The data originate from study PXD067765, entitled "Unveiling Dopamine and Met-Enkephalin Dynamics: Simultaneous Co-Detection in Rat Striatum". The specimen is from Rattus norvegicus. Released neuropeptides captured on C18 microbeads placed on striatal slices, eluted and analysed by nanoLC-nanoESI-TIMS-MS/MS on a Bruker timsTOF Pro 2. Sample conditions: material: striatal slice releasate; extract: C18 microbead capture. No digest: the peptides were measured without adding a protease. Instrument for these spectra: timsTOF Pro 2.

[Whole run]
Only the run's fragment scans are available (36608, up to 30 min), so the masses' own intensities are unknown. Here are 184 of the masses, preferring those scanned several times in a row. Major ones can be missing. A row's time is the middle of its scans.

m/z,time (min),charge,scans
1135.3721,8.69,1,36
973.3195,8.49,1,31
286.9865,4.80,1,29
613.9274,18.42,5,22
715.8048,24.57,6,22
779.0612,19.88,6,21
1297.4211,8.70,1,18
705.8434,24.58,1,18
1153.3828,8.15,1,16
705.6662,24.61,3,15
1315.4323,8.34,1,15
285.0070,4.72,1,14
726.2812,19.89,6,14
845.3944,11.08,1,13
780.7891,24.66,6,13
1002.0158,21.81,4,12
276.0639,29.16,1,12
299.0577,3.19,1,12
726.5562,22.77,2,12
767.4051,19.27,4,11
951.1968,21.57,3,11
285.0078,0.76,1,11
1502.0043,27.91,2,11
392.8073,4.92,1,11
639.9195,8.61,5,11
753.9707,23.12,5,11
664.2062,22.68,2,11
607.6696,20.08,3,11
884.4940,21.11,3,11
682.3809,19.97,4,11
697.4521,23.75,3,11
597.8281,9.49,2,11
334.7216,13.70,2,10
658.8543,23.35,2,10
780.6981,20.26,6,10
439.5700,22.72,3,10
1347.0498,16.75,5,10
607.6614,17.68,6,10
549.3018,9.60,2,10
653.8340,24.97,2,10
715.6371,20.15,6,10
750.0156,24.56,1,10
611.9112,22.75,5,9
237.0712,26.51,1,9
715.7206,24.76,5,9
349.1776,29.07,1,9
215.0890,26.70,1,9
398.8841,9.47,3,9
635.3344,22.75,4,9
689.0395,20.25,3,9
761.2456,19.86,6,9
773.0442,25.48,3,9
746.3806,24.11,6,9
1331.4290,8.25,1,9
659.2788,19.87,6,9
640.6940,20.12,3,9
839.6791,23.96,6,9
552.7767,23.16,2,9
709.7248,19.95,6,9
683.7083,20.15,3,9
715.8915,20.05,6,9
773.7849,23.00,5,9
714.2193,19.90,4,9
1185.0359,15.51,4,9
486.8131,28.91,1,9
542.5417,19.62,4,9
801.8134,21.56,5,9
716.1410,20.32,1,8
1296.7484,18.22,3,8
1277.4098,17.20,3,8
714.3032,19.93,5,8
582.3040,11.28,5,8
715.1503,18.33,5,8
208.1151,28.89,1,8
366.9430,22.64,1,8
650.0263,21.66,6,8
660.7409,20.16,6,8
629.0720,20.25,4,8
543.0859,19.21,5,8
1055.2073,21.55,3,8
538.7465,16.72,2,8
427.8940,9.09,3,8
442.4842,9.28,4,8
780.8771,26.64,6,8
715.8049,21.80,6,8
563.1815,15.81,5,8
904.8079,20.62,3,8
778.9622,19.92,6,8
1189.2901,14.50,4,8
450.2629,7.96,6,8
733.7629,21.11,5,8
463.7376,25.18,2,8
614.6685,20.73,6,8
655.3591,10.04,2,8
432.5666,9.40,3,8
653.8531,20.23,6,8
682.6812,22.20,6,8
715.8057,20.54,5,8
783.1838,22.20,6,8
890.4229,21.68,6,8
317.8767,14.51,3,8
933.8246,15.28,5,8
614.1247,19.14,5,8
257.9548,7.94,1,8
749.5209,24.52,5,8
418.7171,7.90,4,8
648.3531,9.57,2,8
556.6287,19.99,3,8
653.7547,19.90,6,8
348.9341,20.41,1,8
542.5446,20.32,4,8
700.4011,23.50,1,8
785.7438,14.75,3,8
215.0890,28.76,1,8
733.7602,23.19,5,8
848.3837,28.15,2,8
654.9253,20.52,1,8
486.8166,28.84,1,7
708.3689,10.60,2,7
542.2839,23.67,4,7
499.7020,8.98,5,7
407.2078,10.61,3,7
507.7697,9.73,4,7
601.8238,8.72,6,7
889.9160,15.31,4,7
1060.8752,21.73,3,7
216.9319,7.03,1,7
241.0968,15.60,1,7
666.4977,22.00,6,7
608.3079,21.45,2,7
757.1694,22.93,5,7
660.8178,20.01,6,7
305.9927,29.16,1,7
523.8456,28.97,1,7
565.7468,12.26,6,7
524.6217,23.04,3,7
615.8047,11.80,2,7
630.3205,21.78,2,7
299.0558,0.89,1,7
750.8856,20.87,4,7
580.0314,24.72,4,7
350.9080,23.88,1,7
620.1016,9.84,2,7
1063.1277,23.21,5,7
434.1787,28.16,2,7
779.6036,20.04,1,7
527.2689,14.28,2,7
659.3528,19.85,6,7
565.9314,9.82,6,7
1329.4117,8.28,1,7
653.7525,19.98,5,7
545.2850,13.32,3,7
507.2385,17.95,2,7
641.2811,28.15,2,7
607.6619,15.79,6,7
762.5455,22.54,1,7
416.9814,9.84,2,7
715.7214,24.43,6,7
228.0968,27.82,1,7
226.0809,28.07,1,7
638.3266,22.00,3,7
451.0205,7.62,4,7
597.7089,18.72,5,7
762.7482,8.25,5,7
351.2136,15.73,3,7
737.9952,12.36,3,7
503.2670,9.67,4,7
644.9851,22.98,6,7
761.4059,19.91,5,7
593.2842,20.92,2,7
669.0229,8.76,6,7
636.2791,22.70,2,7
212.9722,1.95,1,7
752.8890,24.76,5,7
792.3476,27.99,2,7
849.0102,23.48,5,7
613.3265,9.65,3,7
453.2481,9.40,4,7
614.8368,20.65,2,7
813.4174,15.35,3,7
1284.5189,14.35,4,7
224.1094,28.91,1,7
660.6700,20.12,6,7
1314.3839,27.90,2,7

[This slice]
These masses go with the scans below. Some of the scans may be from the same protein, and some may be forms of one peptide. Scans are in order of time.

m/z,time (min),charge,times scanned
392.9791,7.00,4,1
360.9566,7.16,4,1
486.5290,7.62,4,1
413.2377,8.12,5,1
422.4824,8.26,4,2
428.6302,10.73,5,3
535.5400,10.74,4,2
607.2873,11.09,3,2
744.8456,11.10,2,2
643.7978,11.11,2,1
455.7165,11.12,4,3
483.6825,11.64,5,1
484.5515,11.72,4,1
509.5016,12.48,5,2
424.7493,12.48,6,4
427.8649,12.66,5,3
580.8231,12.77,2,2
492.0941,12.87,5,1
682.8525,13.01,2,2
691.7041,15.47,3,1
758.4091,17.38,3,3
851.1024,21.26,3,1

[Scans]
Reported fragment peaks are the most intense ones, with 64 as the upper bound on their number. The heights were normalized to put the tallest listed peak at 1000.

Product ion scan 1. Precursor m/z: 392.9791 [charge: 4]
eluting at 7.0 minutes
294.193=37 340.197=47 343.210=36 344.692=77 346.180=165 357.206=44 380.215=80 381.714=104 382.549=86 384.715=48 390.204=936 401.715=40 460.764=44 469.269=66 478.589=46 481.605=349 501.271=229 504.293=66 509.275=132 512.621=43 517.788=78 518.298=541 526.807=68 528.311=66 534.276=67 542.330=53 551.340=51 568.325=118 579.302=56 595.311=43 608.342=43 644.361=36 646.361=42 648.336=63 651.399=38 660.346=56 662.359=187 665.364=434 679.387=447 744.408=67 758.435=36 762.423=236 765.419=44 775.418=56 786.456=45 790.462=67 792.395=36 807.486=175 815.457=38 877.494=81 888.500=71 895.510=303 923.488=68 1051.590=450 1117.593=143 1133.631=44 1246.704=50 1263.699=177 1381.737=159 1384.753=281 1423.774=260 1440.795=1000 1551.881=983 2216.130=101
Putative peptide: KHRKEKPFKTGRG
Assignment confidence: secure
Protein: Microtubule-associated protein 2 (Map2, P15146)
Labelled peaks: 1440.80 [y12+] | 390.20 [y4+] | 518.30 [y5+] | 1051.59 [b8+] | 679.39 [b5+] | 665.36 [y6+] | 1423.77 [y12-NH3+] | 762.42 [y7+] | 501.27 [y5-NH3+] | 662.36 [b5-NH3+] | 1263.70 [b10-NH3+] | 807.49 [b6+] | 381.71 [y7++] | 517.79 [b8-NH3++] | 790.46 [b6-NH3+] | 744.41 [y7-H2O+] | 648.34 [y6-NH3+] | 542.33 [int. RKEK] | 340.20 [b5++] | 651.40 [a5+]

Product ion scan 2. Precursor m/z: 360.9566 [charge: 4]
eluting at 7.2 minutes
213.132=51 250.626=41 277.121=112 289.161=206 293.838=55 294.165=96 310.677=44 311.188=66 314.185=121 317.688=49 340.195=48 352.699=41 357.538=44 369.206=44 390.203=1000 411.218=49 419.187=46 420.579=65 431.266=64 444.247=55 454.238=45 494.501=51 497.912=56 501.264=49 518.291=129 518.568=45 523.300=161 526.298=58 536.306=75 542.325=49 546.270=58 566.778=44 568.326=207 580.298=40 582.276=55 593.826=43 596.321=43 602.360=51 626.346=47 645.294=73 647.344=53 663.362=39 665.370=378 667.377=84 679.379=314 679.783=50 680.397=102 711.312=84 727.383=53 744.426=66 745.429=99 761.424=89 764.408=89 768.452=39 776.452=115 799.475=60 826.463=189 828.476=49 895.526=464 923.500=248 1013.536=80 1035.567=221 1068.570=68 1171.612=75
Compared with scan 1, this peptide measures about 128.09 Da lighter. Shared peaks include that scan's y4+, y5+ and y6+. Shifted by that mass: scan 1's b8+ to 923.50 (b7+ here).
Putative peptide: HRKEKPFKTGRG
Assignment confidence: secure
Protein: Microtubule-associated protein 2 (Map2, P15146)
Labelled peaks: 390.20 [y4+] | 665.37 [y6+] | 679.38 [b5+] | 923.50 [b7+] | 568.33 [b9-NH3++] | 289.16 [y3+] | 518.29 [y5+] | 776.45 [b6+] | 294.17 [b2+] | 744.43 [y7-H2O+] | 526.30 [b8++] | 647.34 [y6-H2O+] | 501.26 [y5-NH3+] | 542.33 [int. RKEK] | 340.20 [b5++] | 596.32 [b10-H2O++]

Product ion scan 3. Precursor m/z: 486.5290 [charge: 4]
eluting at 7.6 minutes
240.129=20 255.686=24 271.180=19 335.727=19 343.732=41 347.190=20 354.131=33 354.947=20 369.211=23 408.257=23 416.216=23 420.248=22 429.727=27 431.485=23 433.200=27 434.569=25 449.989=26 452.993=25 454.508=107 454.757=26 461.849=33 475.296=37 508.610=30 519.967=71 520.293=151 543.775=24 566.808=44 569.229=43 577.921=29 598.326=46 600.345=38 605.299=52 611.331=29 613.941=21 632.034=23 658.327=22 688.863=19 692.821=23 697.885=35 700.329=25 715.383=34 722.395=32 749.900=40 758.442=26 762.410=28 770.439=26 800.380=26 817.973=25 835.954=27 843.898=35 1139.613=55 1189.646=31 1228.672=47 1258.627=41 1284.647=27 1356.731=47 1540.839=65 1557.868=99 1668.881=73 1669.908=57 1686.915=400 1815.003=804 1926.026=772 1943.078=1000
Putative peptide: KKEPSTVSRDEVRRKK
Assignment confidence: secure
Protein: Microtubule-associated protein 2 (Map2, P15146)
Labelled peaks: 1943.08 [parent+] | 1815.00 [y15+] | 1686.92 [y14+] | 454.51 [y15++++] | 1557.87 [y13+] | 1668.88 [b14+] | 519.97 [y13+++] | 1540.84 [y13-NH3+] | 1669.91 [y14-NH3+] | 1356.73 [b12+] | 343.73 [y5++] | 722.40 [y12-NH3++] | 454.76 [y15++++ iso1] | 770.44 [b7+] | 408.26 [y6++] | 369.21 [b3-NH3+] | 420.25 [b8-H2O++]

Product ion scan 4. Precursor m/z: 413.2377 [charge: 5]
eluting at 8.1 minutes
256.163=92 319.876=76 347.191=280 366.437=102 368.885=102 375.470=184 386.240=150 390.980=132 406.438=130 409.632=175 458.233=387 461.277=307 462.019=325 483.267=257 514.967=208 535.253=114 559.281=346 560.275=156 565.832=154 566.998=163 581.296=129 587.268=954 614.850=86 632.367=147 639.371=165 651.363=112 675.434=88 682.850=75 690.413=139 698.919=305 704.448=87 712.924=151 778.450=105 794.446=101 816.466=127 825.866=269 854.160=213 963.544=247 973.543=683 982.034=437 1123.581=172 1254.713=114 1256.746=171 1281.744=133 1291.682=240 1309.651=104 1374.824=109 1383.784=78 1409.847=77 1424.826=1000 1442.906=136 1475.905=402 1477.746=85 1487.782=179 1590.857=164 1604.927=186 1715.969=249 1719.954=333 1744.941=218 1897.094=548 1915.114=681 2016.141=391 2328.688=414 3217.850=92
Putative peptide: VSRDEVRRKKAVYKKAE
Assignment confidence: secure
Protein: Microtubule-associated protein 2 (Map2, P15146)
Labelled peaks: 1424.83 [b12+] | 587.27 [b5+] | 973.54 [y16-NH3++] | 1915.11 [b16+] | 1897.09 [b16-H2O+] | 982.03 [y16++] | 1475.91 [y12+] | 458.23 [b4+] | 559.28 [a5+] | 1719.95 [y14+] | 347.19 [y3+] | 1715.97 [b14+] | 1604.93 [y13+] | 409.63 [parent-H2O^5] | 560.28 [a5+ iso1] | 712.92 [b12++] | 1254.71 [b10+] | 794.45 [b13++]

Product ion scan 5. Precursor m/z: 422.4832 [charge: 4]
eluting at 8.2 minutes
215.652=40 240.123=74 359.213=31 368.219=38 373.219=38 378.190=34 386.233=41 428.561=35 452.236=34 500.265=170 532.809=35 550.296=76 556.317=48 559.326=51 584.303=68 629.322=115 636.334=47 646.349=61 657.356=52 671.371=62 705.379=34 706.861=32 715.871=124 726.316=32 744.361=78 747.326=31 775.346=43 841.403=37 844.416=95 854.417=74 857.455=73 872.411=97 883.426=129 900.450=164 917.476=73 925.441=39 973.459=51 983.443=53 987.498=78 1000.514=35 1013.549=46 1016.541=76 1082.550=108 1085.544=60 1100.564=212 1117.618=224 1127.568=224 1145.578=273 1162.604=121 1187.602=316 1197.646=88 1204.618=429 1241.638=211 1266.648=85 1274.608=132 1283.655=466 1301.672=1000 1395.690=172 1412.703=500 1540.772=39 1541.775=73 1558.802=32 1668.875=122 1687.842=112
Putative peptide: KKEPSTVSRDEVRR
Assignment confidence: secure
Protein: Microtubule-associated protein 2 (Map2, P15146)
Labelled peaks: 1301.67 [y11+] | 1412.70 [y12-H2O+] | 1283.66 [y11-H2O+] | 1204.62 [y10+] | 1187.60 [y10-NH3+] | 1117.62 [y9+] | 1100.56 [y9-NH3+] | 500.27 [y8-NH3++] | 900.45 [y7-NH3+] | 715.87 [y12++] | 629.32 [b11++] | 1016.54 [y8+] | 550.30 [y9-H2O++] | 1541.78 [y13-NH3+] | 857.46 [b8+] | 917.48 [y7+] | 671.37 [b6+] | 559.33 [y4+] | 1013.55 [b9+] | 386.23 [b3+] | 215.65 [y3++] | 1540.77 [y13-H2O+] | 368.22 [b3-H2O+] | 706.86 [y12-H2O++] | 1558.80 [y13+]

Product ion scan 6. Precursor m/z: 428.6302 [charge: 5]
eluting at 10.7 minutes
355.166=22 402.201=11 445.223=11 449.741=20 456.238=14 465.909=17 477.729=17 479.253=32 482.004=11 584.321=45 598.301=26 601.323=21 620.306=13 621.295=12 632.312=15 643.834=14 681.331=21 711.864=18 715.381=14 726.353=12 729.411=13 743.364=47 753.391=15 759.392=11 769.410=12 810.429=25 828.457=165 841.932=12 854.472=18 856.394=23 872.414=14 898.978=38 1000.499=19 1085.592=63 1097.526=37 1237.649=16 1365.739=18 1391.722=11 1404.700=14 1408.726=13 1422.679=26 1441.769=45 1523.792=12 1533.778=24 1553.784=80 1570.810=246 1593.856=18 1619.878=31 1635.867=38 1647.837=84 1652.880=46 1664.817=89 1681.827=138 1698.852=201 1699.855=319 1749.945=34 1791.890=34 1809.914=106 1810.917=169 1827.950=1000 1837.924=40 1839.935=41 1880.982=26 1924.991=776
Putative peptide: TIPKEERAEKEARRPSLE
Assignment confidence: secure
Protein: Microtubule-associated protein 2 (Map2, P15146)
Labelled peaks: 1827.95 [y15+] | 1924.99 [y16+] | 1699.86 [y14+] | 1570.81 [y13+] | 1810.92 [y15-NH3+] | 828.46 [y7+] | 1681.83 [y14-H2O+] | 1553.78 [y13-NH3+] | 1085.59 [y9+] | 1441.77 [y12+] | 479.25 [y8++] | 601.32 [y5+] | 681.33 [b6-NH3+] | 854.47 [b7+] | 445.22 [y4+]

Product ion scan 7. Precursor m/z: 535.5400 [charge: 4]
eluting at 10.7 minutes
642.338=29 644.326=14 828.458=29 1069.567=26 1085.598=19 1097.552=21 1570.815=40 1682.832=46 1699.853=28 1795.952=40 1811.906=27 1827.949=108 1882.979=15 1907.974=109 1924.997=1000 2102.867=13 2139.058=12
The same neutral mass as scan 6, at another charge and at about the same time. Shared peaks include that scan's y7+, y9+, y13+, y14+, y15+ and y16+.
Putative peptide: TIPKEERAEKEARRPSLE
Assignment confidence: probable
Protein: Microtubule-associated protein 2 (Map2, P15146)
Labelled peaks: 1925.00 [y16+] | 1907.97 [y16-NH3+] | 1827.95 [y15+] | 1682.83 [y14-NH3+] | 1570.82 [y13+] | 642.34 [y16+++] | 828.46 [y7+] | 1699.85 [y14+] | 1085.60 [y9+]

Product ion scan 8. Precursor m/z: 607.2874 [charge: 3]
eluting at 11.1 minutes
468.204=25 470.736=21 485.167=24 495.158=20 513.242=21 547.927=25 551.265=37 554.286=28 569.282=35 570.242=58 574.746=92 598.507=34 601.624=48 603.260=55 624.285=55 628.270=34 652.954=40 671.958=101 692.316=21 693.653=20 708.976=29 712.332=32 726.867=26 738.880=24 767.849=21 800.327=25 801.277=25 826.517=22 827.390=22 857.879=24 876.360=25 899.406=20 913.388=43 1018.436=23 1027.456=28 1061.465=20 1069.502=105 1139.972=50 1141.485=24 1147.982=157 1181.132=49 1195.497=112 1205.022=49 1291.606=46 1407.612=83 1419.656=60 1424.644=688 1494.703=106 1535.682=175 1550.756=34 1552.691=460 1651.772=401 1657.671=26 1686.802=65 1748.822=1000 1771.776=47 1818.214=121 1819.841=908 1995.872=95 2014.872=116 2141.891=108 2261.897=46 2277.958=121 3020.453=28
Putative peptide: APVQPEEERRPYPHD
Assignment confidence: secure
Protein: Microtubule-associated protein 2 (Map2, P15146)
Labelled peaks: 1748.82 [y14+] | 1819.84 [parent+] | 1424.64 [y11+] | 1552.69 [y12+] | 1651.77 [y13+] | 1535.68 [y12-NH3+] | 1069.50 [y8+] | 1407.61 [y11-NH3+] | 1686.80 [b14+] | 601.62 [parent-NH3+++] | 551.27 [y13+++] | 628.27 [y5+] | 726.87 [b12++] | 767.85 [y12-H2O++] | 470.74 [y7++]

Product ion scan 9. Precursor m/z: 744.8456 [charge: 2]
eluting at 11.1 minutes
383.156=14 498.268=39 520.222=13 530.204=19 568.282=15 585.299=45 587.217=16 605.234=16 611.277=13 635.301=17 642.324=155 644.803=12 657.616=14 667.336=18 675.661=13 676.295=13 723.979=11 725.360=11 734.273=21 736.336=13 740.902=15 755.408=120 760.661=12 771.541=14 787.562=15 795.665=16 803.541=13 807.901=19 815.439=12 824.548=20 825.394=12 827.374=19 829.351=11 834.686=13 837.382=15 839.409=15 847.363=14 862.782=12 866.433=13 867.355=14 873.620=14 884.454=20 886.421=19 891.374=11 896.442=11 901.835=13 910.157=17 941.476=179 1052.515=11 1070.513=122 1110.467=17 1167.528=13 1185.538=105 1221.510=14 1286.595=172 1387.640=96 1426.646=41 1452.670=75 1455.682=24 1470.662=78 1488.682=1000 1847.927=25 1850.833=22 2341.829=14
Putative peptide: TTTDEGELGSHSVR
Assignment confidence: secure
Protein: Microtubule-associated protein 2 (Map2, P15146)
Labelled peaks: 1488.68 [parent+] | 941.48 [y9+] | 1286.60 [y12+] | 642.32 [y6+] | 1070.51 [y10+] | 755.41 [y7+] | 1185.54 [y11+] | 1387.64 [y13+] | 585.30 [y5+] | 498.27 [y4+] | 734.27 [b7+] | 884.45 [y8+] | 530.20 [b5-H2O+] | 1110.47 [b11-H2O+] | 635.30 [y12-NH3++] | 605.23 [b6+] | 587.22 [b6-H2O+] | 568.28 [y5-NH3+] | 847.36 [b8+] | 736.34 [parent-NH3++] | 1167.53 [y11-H2O+] | 866.43 [y8-H2O+] | 829.35 [b8-H2O+] | 1052.52 [y10-H2O+]

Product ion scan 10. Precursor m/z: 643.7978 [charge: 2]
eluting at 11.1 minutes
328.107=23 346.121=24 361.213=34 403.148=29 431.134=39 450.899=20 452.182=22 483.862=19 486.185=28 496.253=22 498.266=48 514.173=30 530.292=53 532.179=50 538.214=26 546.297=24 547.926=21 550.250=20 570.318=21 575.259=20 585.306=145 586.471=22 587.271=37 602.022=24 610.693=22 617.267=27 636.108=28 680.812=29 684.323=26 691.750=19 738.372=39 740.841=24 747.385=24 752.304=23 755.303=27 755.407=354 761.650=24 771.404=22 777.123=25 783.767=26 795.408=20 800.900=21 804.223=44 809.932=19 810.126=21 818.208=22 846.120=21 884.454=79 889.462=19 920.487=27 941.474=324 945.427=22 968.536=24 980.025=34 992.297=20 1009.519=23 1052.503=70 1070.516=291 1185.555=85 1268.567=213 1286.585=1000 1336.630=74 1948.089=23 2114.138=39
Against scan 9, the neutral mass is about 202.10 Da lighter. Shared peaks include that scan's y4+, y5+, y7+, y8+, y9+, y10+ and y11+. Moved by the same mass: that scan's b6+ to 403.15 (b4+ here), b7+ to 532.18 (b5+ here).
Putative peptide: TDEGELGSHSVR
Assignment confidence: secure
Protein: Microtubule-associated protein 2 (Map2, P15146)
Labelled peaks: 1286.59 [parent+] | 755.41 [y7+] | 941.47 [y9+] | 1070.52 [y10+] | 585.31 [y5+] | 1185.56 [y11+] | 884.45 [y8+] | 1052.50 [y10-H2O+] | 532.18 [b5+] | 498.27 [y4+] | 431.13 [int. DEGE] | 738.37 [y7-NH3+] | 361.21 [y3+] | 514.17 [b5-H2O+] | 403.15 [b4+] | 346.12 [b3+] | 328.11 [b3-H2O+]

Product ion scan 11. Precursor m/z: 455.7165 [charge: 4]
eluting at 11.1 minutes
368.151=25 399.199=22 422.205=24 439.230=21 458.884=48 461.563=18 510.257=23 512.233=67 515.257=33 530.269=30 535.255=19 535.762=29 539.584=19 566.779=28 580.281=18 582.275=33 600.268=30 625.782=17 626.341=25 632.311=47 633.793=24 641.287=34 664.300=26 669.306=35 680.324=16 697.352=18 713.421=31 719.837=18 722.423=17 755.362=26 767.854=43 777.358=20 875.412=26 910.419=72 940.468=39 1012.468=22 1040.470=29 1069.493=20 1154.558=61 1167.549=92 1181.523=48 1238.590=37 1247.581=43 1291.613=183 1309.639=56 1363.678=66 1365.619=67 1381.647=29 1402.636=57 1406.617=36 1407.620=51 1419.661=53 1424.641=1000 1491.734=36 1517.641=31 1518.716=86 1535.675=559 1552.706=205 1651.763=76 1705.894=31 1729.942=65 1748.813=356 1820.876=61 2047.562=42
Same neutral mass as scan 8, in a different charge state and at about the same time. Shared peaks include scan 8's y8+, y11+, y12+, y13+ and y14+.
Putative peptide: APVQPEEERRPYPHD
Assignment confidence: secure
Protein: Microtubule-associated protein 2 (Map2, P15146)
Labelled peaks: 1424.64 [y11+] | 1535.68 [y12-NH3+] | 1748.81 [y14+] | 1552.71 [y12+] | 1651.76 [y13+] | 910.42 [parent++] | 1407.62 [y11-NH3+] | 1181.52 [y9-NH3+] | 767.85 [y12-H2O++] | 940.47 [y7+] | 1406.62 [y11-H2O+] | 641.29 [int. PEEER] | 664.30 [y10++] | 368.15 [y3+] | 1069.49 [y8+] | 535.26 [y8++] | 680.32 [int. PVQPEE]

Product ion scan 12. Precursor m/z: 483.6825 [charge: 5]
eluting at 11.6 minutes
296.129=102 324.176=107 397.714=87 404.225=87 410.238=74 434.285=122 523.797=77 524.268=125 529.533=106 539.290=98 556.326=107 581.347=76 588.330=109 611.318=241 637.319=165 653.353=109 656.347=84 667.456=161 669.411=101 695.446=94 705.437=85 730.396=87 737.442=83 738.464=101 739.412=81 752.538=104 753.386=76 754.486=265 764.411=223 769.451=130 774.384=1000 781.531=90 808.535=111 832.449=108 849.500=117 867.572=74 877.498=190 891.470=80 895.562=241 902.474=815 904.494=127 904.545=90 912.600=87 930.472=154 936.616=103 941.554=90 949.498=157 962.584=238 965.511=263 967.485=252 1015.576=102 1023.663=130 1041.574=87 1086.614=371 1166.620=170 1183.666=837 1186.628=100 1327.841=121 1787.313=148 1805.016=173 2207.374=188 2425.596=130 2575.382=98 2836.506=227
Putative peptide: AHSPSRKLILKPAIKYTRPTH
Assignment confidence: probable
Protein: Microtubule-associated protein 2 (Map2, P15146)
Labelled peaks: 774.38 [y6+] | 1183.67 [y10+] | 902.47 [y7+] | 1086.61 [y9+] | 611.32 [y5+] | 764.41 [b7+] | 877.50 [b8+] | 1166.62 [y10-NH3+] | 769.45 [y13++] | 849.50 [a8+] | 1015.58 [y8+] | 296.13 [b3+] | 695.45 [int. PSRKLI]

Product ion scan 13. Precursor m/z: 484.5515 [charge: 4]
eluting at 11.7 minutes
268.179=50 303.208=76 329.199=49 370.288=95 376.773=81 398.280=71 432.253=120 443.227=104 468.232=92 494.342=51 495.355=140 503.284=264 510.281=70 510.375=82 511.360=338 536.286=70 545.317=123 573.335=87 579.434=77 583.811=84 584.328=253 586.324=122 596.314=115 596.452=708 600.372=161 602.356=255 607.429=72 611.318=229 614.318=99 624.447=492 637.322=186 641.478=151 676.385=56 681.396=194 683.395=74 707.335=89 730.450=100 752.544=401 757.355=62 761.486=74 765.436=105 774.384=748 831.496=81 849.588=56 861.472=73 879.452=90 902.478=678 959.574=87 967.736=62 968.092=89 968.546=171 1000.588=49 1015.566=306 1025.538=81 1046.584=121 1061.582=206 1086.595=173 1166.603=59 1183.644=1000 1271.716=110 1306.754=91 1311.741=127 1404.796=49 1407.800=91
Against scan 12, the neutral mass is about 479.20 Da lighter. Shared peaks include that scan's y5+, y6+, y7+, y8+, y9+ and y10+.
Putative peptide: RKLILKPAIKYTRPTH
Assignment confidence: secure
Protein: Microtubule-associated protein 2 (Map2, P15146)
Labelled peaks: 1183.64 [y10+] | 774.38 [y6+] | 596.45 [a5+] | 902.48 [y7+] | 624.45 [b5+] | 752.54 [b6+] | 511.36 [b4+] | 1015.57 [y8+] | 611.32 [y5+] | 1086.60 [y9+] | 1311.74 [y11+] | 443.23 [y7-NH3++] | 370.29 [a3+] | 1407.80 [y12-NH3+] | 968.09 [parent++] | 573.34 [int. PAIKY] | 583.81 [y10-NH3++] | 376.77 [b6++] | 607.43 [b5-NH3+] | 398.28 [b3+] | 510.28 [y4+] | 757.36 [y6-NH3+] | 1166.60 [y10-NH3+] | 849.59 [b7+] | 494.34 [b4-NH3+] | 268.18 [b2-NH3+]

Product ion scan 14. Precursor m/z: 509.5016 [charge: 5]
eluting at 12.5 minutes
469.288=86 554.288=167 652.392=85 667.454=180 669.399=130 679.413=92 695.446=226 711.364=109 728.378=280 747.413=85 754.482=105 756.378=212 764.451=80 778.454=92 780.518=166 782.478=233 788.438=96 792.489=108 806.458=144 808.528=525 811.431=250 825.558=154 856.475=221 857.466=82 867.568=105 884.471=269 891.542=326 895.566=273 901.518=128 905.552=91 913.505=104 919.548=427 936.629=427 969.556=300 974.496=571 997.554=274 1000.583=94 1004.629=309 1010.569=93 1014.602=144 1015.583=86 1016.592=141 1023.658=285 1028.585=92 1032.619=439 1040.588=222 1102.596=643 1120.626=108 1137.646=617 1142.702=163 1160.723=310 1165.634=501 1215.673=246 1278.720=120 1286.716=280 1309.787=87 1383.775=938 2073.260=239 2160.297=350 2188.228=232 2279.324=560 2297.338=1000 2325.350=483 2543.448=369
Putative peptide: HSPSRKLILKPAIKYTRPTHLS
Assignment confidence: secure
Protein: Microtubule-associated protein 2 (Map2, P15146)
Labelled peaks: 2297.34 [a20+] | 1383.78 [y12+] | 1102.60 [y9+] | 974.50 [y8+] | 2325.35 [b20+] | 1032.62 [b9+] | 919.55 [b8+] | 2543.45 [parent+] | 891.54 [a8+] | 1160.72 [b10+] | 1004.63 [a9+] | 1286.72 [y11+] | 811.43 [y7+] | 1215.67 [y10+] | 695.45 [int. PSRKLI] | 554.29 [y5+] | 1142.70 [b10-H2O+] | 806.46 [b7+] | 1014.60 [b9-H2O+] | 901.52 [b8-H2O+] | 788.44 [b7-H2O+] | 778.45 [a7+] | 469.29 [int. PSRK] | 1015.58 [b9-NH3+] | 747.41 [y13-H2O++]

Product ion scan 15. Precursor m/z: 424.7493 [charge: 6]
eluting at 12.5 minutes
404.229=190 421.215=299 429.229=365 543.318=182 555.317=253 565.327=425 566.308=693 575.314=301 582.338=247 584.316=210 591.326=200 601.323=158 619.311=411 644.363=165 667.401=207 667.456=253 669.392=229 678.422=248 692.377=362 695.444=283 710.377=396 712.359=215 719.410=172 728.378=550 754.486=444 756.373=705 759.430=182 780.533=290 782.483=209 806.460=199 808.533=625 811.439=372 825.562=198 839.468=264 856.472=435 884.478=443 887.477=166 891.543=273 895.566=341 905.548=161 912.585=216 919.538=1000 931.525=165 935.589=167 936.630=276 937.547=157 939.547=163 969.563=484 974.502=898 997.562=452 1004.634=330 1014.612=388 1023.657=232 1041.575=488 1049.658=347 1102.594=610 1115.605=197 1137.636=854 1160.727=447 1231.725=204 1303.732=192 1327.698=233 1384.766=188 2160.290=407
The same neutral mass as scan 14, at another charge and at about the same time. Shared peaks include scan 14's b7+, b8+, b10+, y7+, y8+ and y9+.
Putative peptide: HSPSRKLILKPAIKYTRPTHLS
Assignment confidence: probable
Protein: Microtubule-associated protein 2 (Map2, P15146)
Labelled peaks: 919.54 [b8+] | 974.50 [y8+] | 1102.59 [y9+] | 1160.73 [b10+] | 710.38 [y6+] | 1014.61 [b9-H2O+] | 811.44 [y7+] | 692.38 [y12++] | 421.22 [int. YTR] | 695.44 [int. PSRKLI] | 891.54 [a8+] | 806.46 [b7+]

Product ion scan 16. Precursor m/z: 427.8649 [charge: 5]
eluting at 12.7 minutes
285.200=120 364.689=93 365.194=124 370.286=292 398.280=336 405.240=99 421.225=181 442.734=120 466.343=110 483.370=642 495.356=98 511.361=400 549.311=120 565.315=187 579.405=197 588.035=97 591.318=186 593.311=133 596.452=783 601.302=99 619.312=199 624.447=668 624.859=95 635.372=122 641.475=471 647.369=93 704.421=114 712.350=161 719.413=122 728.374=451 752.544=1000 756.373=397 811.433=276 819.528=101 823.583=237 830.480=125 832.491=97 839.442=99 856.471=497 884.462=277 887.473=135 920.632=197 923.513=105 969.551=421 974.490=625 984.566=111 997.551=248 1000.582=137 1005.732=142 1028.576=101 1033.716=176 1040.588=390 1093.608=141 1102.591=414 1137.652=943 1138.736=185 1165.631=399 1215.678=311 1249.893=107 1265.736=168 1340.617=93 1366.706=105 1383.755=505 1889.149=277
Relative to scan 13, the neutral mass is about 200.11 Da heavier. Shared peaks include scan 13's b3+, b4+, b5+ and b6+. Shifted by that mass: that scan's y5+ to 811.43 (y7+ here), y6+ to 974.49 (y8+ here), y7+ to 1102.59 (y9+ here), y8+ to 1215.68 (y10+ here), y10+ to 1383.76 (y12+ here).
Putative peptide: RKLILKPAIKYTRPTHLS
Assignment confidence: secure
Protein: Microtubule-associated protein 2 (Map2, P15146)
Labelled peaks: 752.54 [b6+] | 596.45 [a5+] | 624.45 [b5+] | 483.37 [a4+] | 974.49 [y8+] | 1383.76 [y12+] | 1102.59 [y9+] | 511.36 [b4+] | 398.28 [b3+] | 1215.68 [y10+] | 370.29 [a3+] | 811.43 [y7+] | 920.63 [b8+] | 1033.72 [b9+] | 1005.73 [a9+] | 549.31 [int. KYTR] | 285.20 [b2+] | 405.24 [int. IKY]

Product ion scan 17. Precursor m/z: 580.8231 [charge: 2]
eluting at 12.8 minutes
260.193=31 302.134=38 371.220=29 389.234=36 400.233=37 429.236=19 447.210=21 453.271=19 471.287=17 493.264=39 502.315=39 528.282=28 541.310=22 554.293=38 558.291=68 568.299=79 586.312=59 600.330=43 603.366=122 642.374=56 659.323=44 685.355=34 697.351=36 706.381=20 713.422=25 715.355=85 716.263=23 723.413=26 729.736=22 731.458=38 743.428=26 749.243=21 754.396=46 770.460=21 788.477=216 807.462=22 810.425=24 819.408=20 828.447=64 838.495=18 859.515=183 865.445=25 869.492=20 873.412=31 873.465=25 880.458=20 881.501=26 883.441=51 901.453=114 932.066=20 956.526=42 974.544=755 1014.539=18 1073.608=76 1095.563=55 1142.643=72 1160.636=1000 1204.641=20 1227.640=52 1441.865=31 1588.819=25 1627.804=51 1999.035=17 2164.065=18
Putative peptide: SVDAGKTIELK
Assignment confidence: secure
Protein: Microtubule-associated protein 2 (Map2, P15146)
Labelled peaks: 1160.64 [parent+] | 974.54 [y9+] | 788.48 [y7+] | 859.52 [y8+] | 603.37 [y5+] | 901.45 [b9+] | 1073.61 [y10+] | 558.29 [b6+] | 883.44 [b9-H2O+] | 754.40 [b8-H2O+] | 659.32 [b7+] | 956.53 [y9-H2O+] | 502.32 [y4+] | 302.13 [b3+] | 731.46 [y6+] | 389.23 [y3+] | 260.19 [y2+] | 371.22 [y3-H2O+] | 873.47 [a9+] | 770.46 [y7-H2O+] | 1014.54 [b10+]

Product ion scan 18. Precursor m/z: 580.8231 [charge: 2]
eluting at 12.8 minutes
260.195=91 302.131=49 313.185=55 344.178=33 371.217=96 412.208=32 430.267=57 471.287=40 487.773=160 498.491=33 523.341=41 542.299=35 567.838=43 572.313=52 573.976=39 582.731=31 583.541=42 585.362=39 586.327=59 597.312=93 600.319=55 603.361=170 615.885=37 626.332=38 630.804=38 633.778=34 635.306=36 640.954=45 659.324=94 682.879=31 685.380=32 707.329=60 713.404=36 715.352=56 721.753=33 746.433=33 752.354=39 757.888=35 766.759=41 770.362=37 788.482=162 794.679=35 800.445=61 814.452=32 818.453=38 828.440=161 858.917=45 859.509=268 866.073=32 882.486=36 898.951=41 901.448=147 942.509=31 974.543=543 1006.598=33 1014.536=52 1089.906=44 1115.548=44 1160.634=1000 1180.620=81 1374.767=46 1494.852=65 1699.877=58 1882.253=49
The same precursor as scan 17 and at about the same time. Shared peaks include that scan's b7+, b9+, b10+, y2+, y5+, y7+, y8+ and y9+.
Putative peptide: SVDAGKTIELK
Assignment confidence: secure
Protein: Microtubule-associated protein 2 (Map2, P15146)
Labelled peaks: 1160.63 [parent+] | 974.54 [y9+] | 859.51 [y8+] | 603.36 [y5+] | 788.48 [y7+] | 487.77 [y9++] | 901.45 [b9+] | 371.22 [y3-H2O+] | 659.32 [b7+] | 260.20 [y2+] | 586.33 [y5-NH3+] | 430.27 [y8++] | 572.31 [parent-NH3++] | 1014.54 [b10+] | 302.13 [b3+] | 585.36 [y5-H2O+] | 344.18 [int. TIE]

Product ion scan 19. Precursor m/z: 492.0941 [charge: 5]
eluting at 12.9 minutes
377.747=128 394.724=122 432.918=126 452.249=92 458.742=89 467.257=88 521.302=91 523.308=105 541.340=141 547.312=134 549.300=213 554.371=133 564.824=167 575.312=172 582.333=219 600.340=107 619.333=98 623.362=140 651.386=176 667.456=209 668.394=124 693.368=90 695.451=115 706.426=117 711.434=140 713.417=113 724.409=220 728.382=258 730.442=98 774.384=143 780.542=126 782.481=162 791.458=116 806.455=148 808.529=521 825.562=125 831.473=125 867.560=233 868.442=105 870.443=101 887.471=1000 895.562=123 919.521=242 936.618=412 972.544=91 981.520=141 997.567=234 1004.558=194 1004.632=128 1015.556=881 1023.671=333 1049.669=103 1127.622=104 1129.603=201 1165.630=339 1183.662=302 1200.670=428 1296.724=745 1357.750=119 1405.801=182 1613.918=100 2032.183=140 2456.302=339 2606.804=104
Relative to scan 15, this peptide measures about 87.02 Da lighter. Recurring here: scan 15's b7+ and b8+. Moved by the same mass: that scan's y6+ to 623.36 (y5+ here), y7+ to 724.41 (y6+ here), y8+ to 887.47 (y7+ here), y9+ to 1015.56 (y8+ here).
Putative peptide: HSPSRKLILKPAIKYTRPTHL
Assignment confidence: secure
Protein: Microtubule-associated protein 2 (Map2, P15146)
Labelled peaks: 887.47 [y7+] | 1015.56 [y8+] | 1296.72 [y11+] | 919.52 [b8+] | 997.57 [y8-H2O+] | 724.41 [y6+] | 564.82 [y9++] | 806.46 [b7+] | 623.36 [y5+] | 432.92 [y11+++] | 394.72 [b7-H2O++] | 695.45 [int. PSRKLI] | 600.34 [y10++] | 870.44 [y7-NH3+] | 693.37 [b6+] | 467.26 [y4+]

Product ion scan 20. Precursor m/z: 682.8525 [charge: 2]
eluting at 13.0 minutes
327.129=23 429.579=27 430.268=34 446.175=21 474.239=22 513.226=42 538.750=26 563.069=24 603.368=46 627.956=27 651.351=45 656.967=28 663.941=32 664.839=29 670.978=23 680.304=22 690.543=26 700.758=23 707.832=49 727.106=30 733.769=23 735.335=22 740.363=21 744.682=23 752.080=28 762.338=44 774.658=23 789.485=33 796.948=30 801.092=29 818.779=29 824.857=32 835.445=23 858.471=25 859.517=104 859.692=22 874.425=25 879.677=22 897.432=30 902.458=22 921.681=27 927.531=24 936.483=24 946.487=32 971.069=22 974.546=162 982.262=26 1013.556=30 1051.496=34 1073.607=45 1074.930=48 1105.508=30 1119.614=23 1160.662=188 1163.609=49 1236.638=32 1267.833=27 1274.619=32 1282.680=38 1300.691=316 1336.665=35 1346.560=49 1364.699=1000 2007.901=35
Against scan 17, this peptide measures about 204.06 Da heavier. The peaks in common include that scan's y5+, y8+, y9+ and y10+. Shifted by that mass: that scan's b6+ to 762.34 (b8+ here), b9+ to 1105.51 (b11+ here).
Putative peptide: GM[Oxidation]SVDAGKTIELK
Assignment confidence: secure
Protein: Microtubule-associated protein 2 (Map2, P15146)
Labelled peaks: 1364.70 [parent+] | 1160.66 [y11+] | 974.55 [y9+] | 859.52 [y8+] | 603.37 [y5+] | 1073.61 [y10+] | 762.34 [b8+] | 513.23 [b6-CH4SO+] | 430.27 [y8++] | 1105.51 [b11+]

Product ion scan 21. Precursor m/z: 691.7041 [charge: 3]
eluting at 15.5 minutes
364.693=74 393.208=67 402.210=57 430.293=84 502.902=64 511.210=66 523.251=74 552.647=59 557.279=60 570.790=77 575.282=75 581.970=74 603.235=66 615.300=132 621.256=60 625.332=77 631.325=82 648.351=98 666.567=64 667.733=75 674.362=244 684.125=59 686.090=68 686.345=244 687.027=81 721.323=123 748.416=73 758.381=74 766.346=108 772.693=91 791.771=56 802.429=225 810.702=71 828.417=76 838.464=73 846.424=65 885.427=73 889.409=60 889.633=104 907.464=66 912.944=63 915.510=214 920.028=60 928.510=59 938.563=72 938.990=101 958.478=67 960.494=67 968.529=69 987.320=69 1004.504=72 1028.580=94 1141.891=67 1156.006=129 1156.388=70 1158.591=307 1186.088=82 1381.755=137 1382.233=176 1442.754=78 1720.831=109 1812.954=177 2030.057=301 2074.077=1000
Putative peptide: GKKETSPETSLIQDEVALK
Assignment confidence: secure
Protein: Microtubule-associated protein 2 (Map2, P15146)
Labelled peaks: 1158.59 [b11+] | 674.36 [y6+] | 802.43 [y7+] | 915.51 [y8+] | 1381.76 [b13-H2O+] | 1028.58 [y9+] | 430.29 [y4+] | 631.33 [b6+] | 1442.75 [y13+] | 570.79 [b11-H2O++] | 523.25 [b10++] | 364.69 [b7++] | 393.21 [y7-NH3++] | 958.48 [b9+] | 907.46 [b17++]

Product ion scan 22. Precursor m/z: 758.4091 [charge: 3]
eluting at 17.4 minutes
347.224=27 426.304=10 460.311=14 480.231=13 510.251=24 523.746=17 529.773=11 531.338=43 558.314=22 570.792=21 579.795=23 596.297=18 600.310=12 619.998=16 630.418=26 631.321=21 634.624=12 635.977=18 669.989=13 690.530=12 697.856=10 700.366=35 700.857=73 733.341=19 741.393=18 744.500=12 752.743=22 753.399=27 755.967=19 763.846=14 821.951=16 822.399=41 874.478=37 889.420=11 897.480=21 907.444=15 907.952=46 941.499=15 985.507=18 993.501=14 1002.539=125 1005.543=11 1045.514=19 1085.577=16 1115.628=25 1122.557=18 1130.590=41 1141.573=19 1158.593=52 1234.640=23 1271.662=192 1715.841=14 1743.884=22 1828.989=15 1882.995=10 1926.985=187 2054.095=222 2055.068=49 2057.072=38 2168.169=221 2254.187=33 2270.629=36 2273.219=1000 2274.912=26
Against scan 21, this peptide measures about 200.11 Da heavier. Recurring here: that scan's b6+, b11+ and b17++. Shifted by that mass: that scan's y4+ to 630.42 (y6+ here), y6+ to 874.48 (y8+ here), y7+ to 1002.54 (y9+ here), y8+ to 1115.63 (y10+ here).
Putative peptide: GKKETSPETSLIQDEVALKLS
Assignment confidence: secure
Protein: Microtubule-associated protein 2 (Map2, P15146)
Labelled peaks: 2273.22 [parent+] | 2168.17 [b20+] | 1271.66 [b12+] | 1926.99 [b18+] | 1002.54 [y9+] | 1158.59 [b11+] | 2055.07 [b19+] | 531.34 [y5+] | 1130.59 [a11+] | 822.40 [b15++] | 874.48 [y8+] | 700.37 [b13++] | 347.22 [y3+] | 630.42 [y6+] | 1115.63 [y10+] | 579.80 [b11++] | 558.31 [y10++] | 752.74 [parent-NH3+++] | 570.79 [b11-H2O++] | 631.32 [b6+] | 1045.51 [b10+] | 1141.57 [b11-NH3+] | 985.51 [y9-NH3+] | 821.95 [y15++] | 907.44 [b17++] | 460.31 [y4+] | 426.30 [int. ALKL]

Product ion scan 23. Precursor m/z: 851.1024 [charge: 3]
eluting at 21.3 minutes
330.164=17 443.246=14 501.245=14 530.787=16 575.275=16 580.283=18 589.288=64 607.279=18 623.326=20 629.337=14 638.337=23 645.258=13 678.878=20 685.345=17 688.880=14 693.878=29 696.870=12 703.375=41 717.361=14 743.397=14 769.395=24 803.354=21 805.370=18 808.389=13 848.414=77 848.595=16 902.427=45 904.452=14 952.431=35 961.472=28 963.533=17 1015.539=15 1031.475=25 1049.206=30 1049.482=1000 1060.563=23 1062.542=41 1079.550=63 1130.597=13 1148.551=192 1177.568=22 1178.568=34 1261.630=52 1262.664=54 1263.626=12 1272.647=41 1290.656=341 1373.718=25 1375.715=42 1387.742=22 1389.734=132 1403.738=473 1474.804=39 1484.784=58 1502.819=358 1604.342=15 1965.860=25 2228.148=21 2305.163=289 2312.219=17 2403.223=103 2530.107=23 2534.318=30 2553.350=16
Putative peptide: FRSDTLQITDLLVPGSREEFVE
Assignment confidence: secure
Protein: Microtubule-associated protein 2 (Map2, P15146)
Labelled peaks: 1049.48 [y9+] | 1403.74 [b12+] | 1502.82 [b13+] | 1290.66 [b11+] | 2305.16 [b20+] | 1148.55 [y10+] | 848.41 [b7+] | 589.29 [b10++] | 1079.55 [b19++] | 1484.78 [b13-H2O+] | 1262.66 [a11+] | 1261.63 [y11+] | 1062.54 [b9+] | 1272.65 [b11-H2O+] | 1474.80 [a13+] | 952.43 [y8+] | 1031.48 [y9-H2O+] | 1177.57 [b10+] | 580.28 [b10-H2O++] | 607.28 [b5+] | 330.16 [int. DTL] | 743.40 [b13-NH3++] | 443.25 [int. ITDL] | 808.39 [y6+]

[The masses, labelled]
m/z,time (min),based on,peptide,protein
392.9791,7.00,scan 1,KHRKEKPFKTGRG,Map2
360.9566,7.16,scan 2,HRKEKPFKTGRG,Map2
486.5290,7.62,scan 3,KKEPSTVSRDEVRRKK,Map2
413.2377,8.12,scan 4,VSRDEVRRKKAVYKKAE,Map2
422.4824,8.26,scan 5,KKEPSTVSRDEVRR,Map2
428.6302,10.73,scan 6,TIPKEERAEKEARRPSLE,Map2
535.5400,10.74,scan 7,TIPKEERAEKEARRPSLE,Map2
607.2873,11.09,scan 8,APVQPEEERRPYPHD,Map2
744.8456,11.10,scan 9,TTTDEGELGSHSVR,Map2
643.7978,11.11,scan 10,TDEGELGSHSVR,Map2
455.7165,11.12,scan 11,APVQPEEERRPYPHD,Map2
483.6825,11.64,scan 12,AHSPSRKLILKPAIKYTRPTH,Map2
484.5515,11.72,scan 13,RKLILKPAIKYTRPTH,Map2
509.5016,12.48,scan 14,HSPSRKLILKPAIKYTRPTHLS,Map2
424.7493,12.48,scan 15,HSPSRKLILKPAIKYTRPTHLS,Map2
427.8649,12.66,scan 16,RKLILKPAIKYTRPTHLS,Map2
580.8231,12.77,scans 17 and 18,SVDAGKTIELK,Map2
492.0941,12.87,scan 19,HSPSRKLILKPAIKYTRPTHL,Map2
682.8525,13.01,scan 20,GM[Oxidation]SVDAGKTIELK,Map2
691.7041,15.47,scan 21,GKKETSPETSLIQDEVALK,Map2
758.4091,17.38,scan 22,GKKETSPETSLIQDEVALKLS,Map2
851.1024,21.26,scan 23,FRSDTLQITDLLVPGSREEFVE,Map2

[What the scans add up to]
- Scans 1, 2, 3, 4, 5, 6, 7, 8, 9, 10, 11, 12, 13, 14, 15, 16, 17, 18, 19, 20, 21, 22 and 23: 19 peptides of Microtubule-associated protein 2 (Map2, P15146). These scans cover residues 1066-1078, 1157-1177, 1257-1278, 1304-1317, 1320-1334, 1412-1442, 1454-1476 and 1485-1507 of its 1861 residues.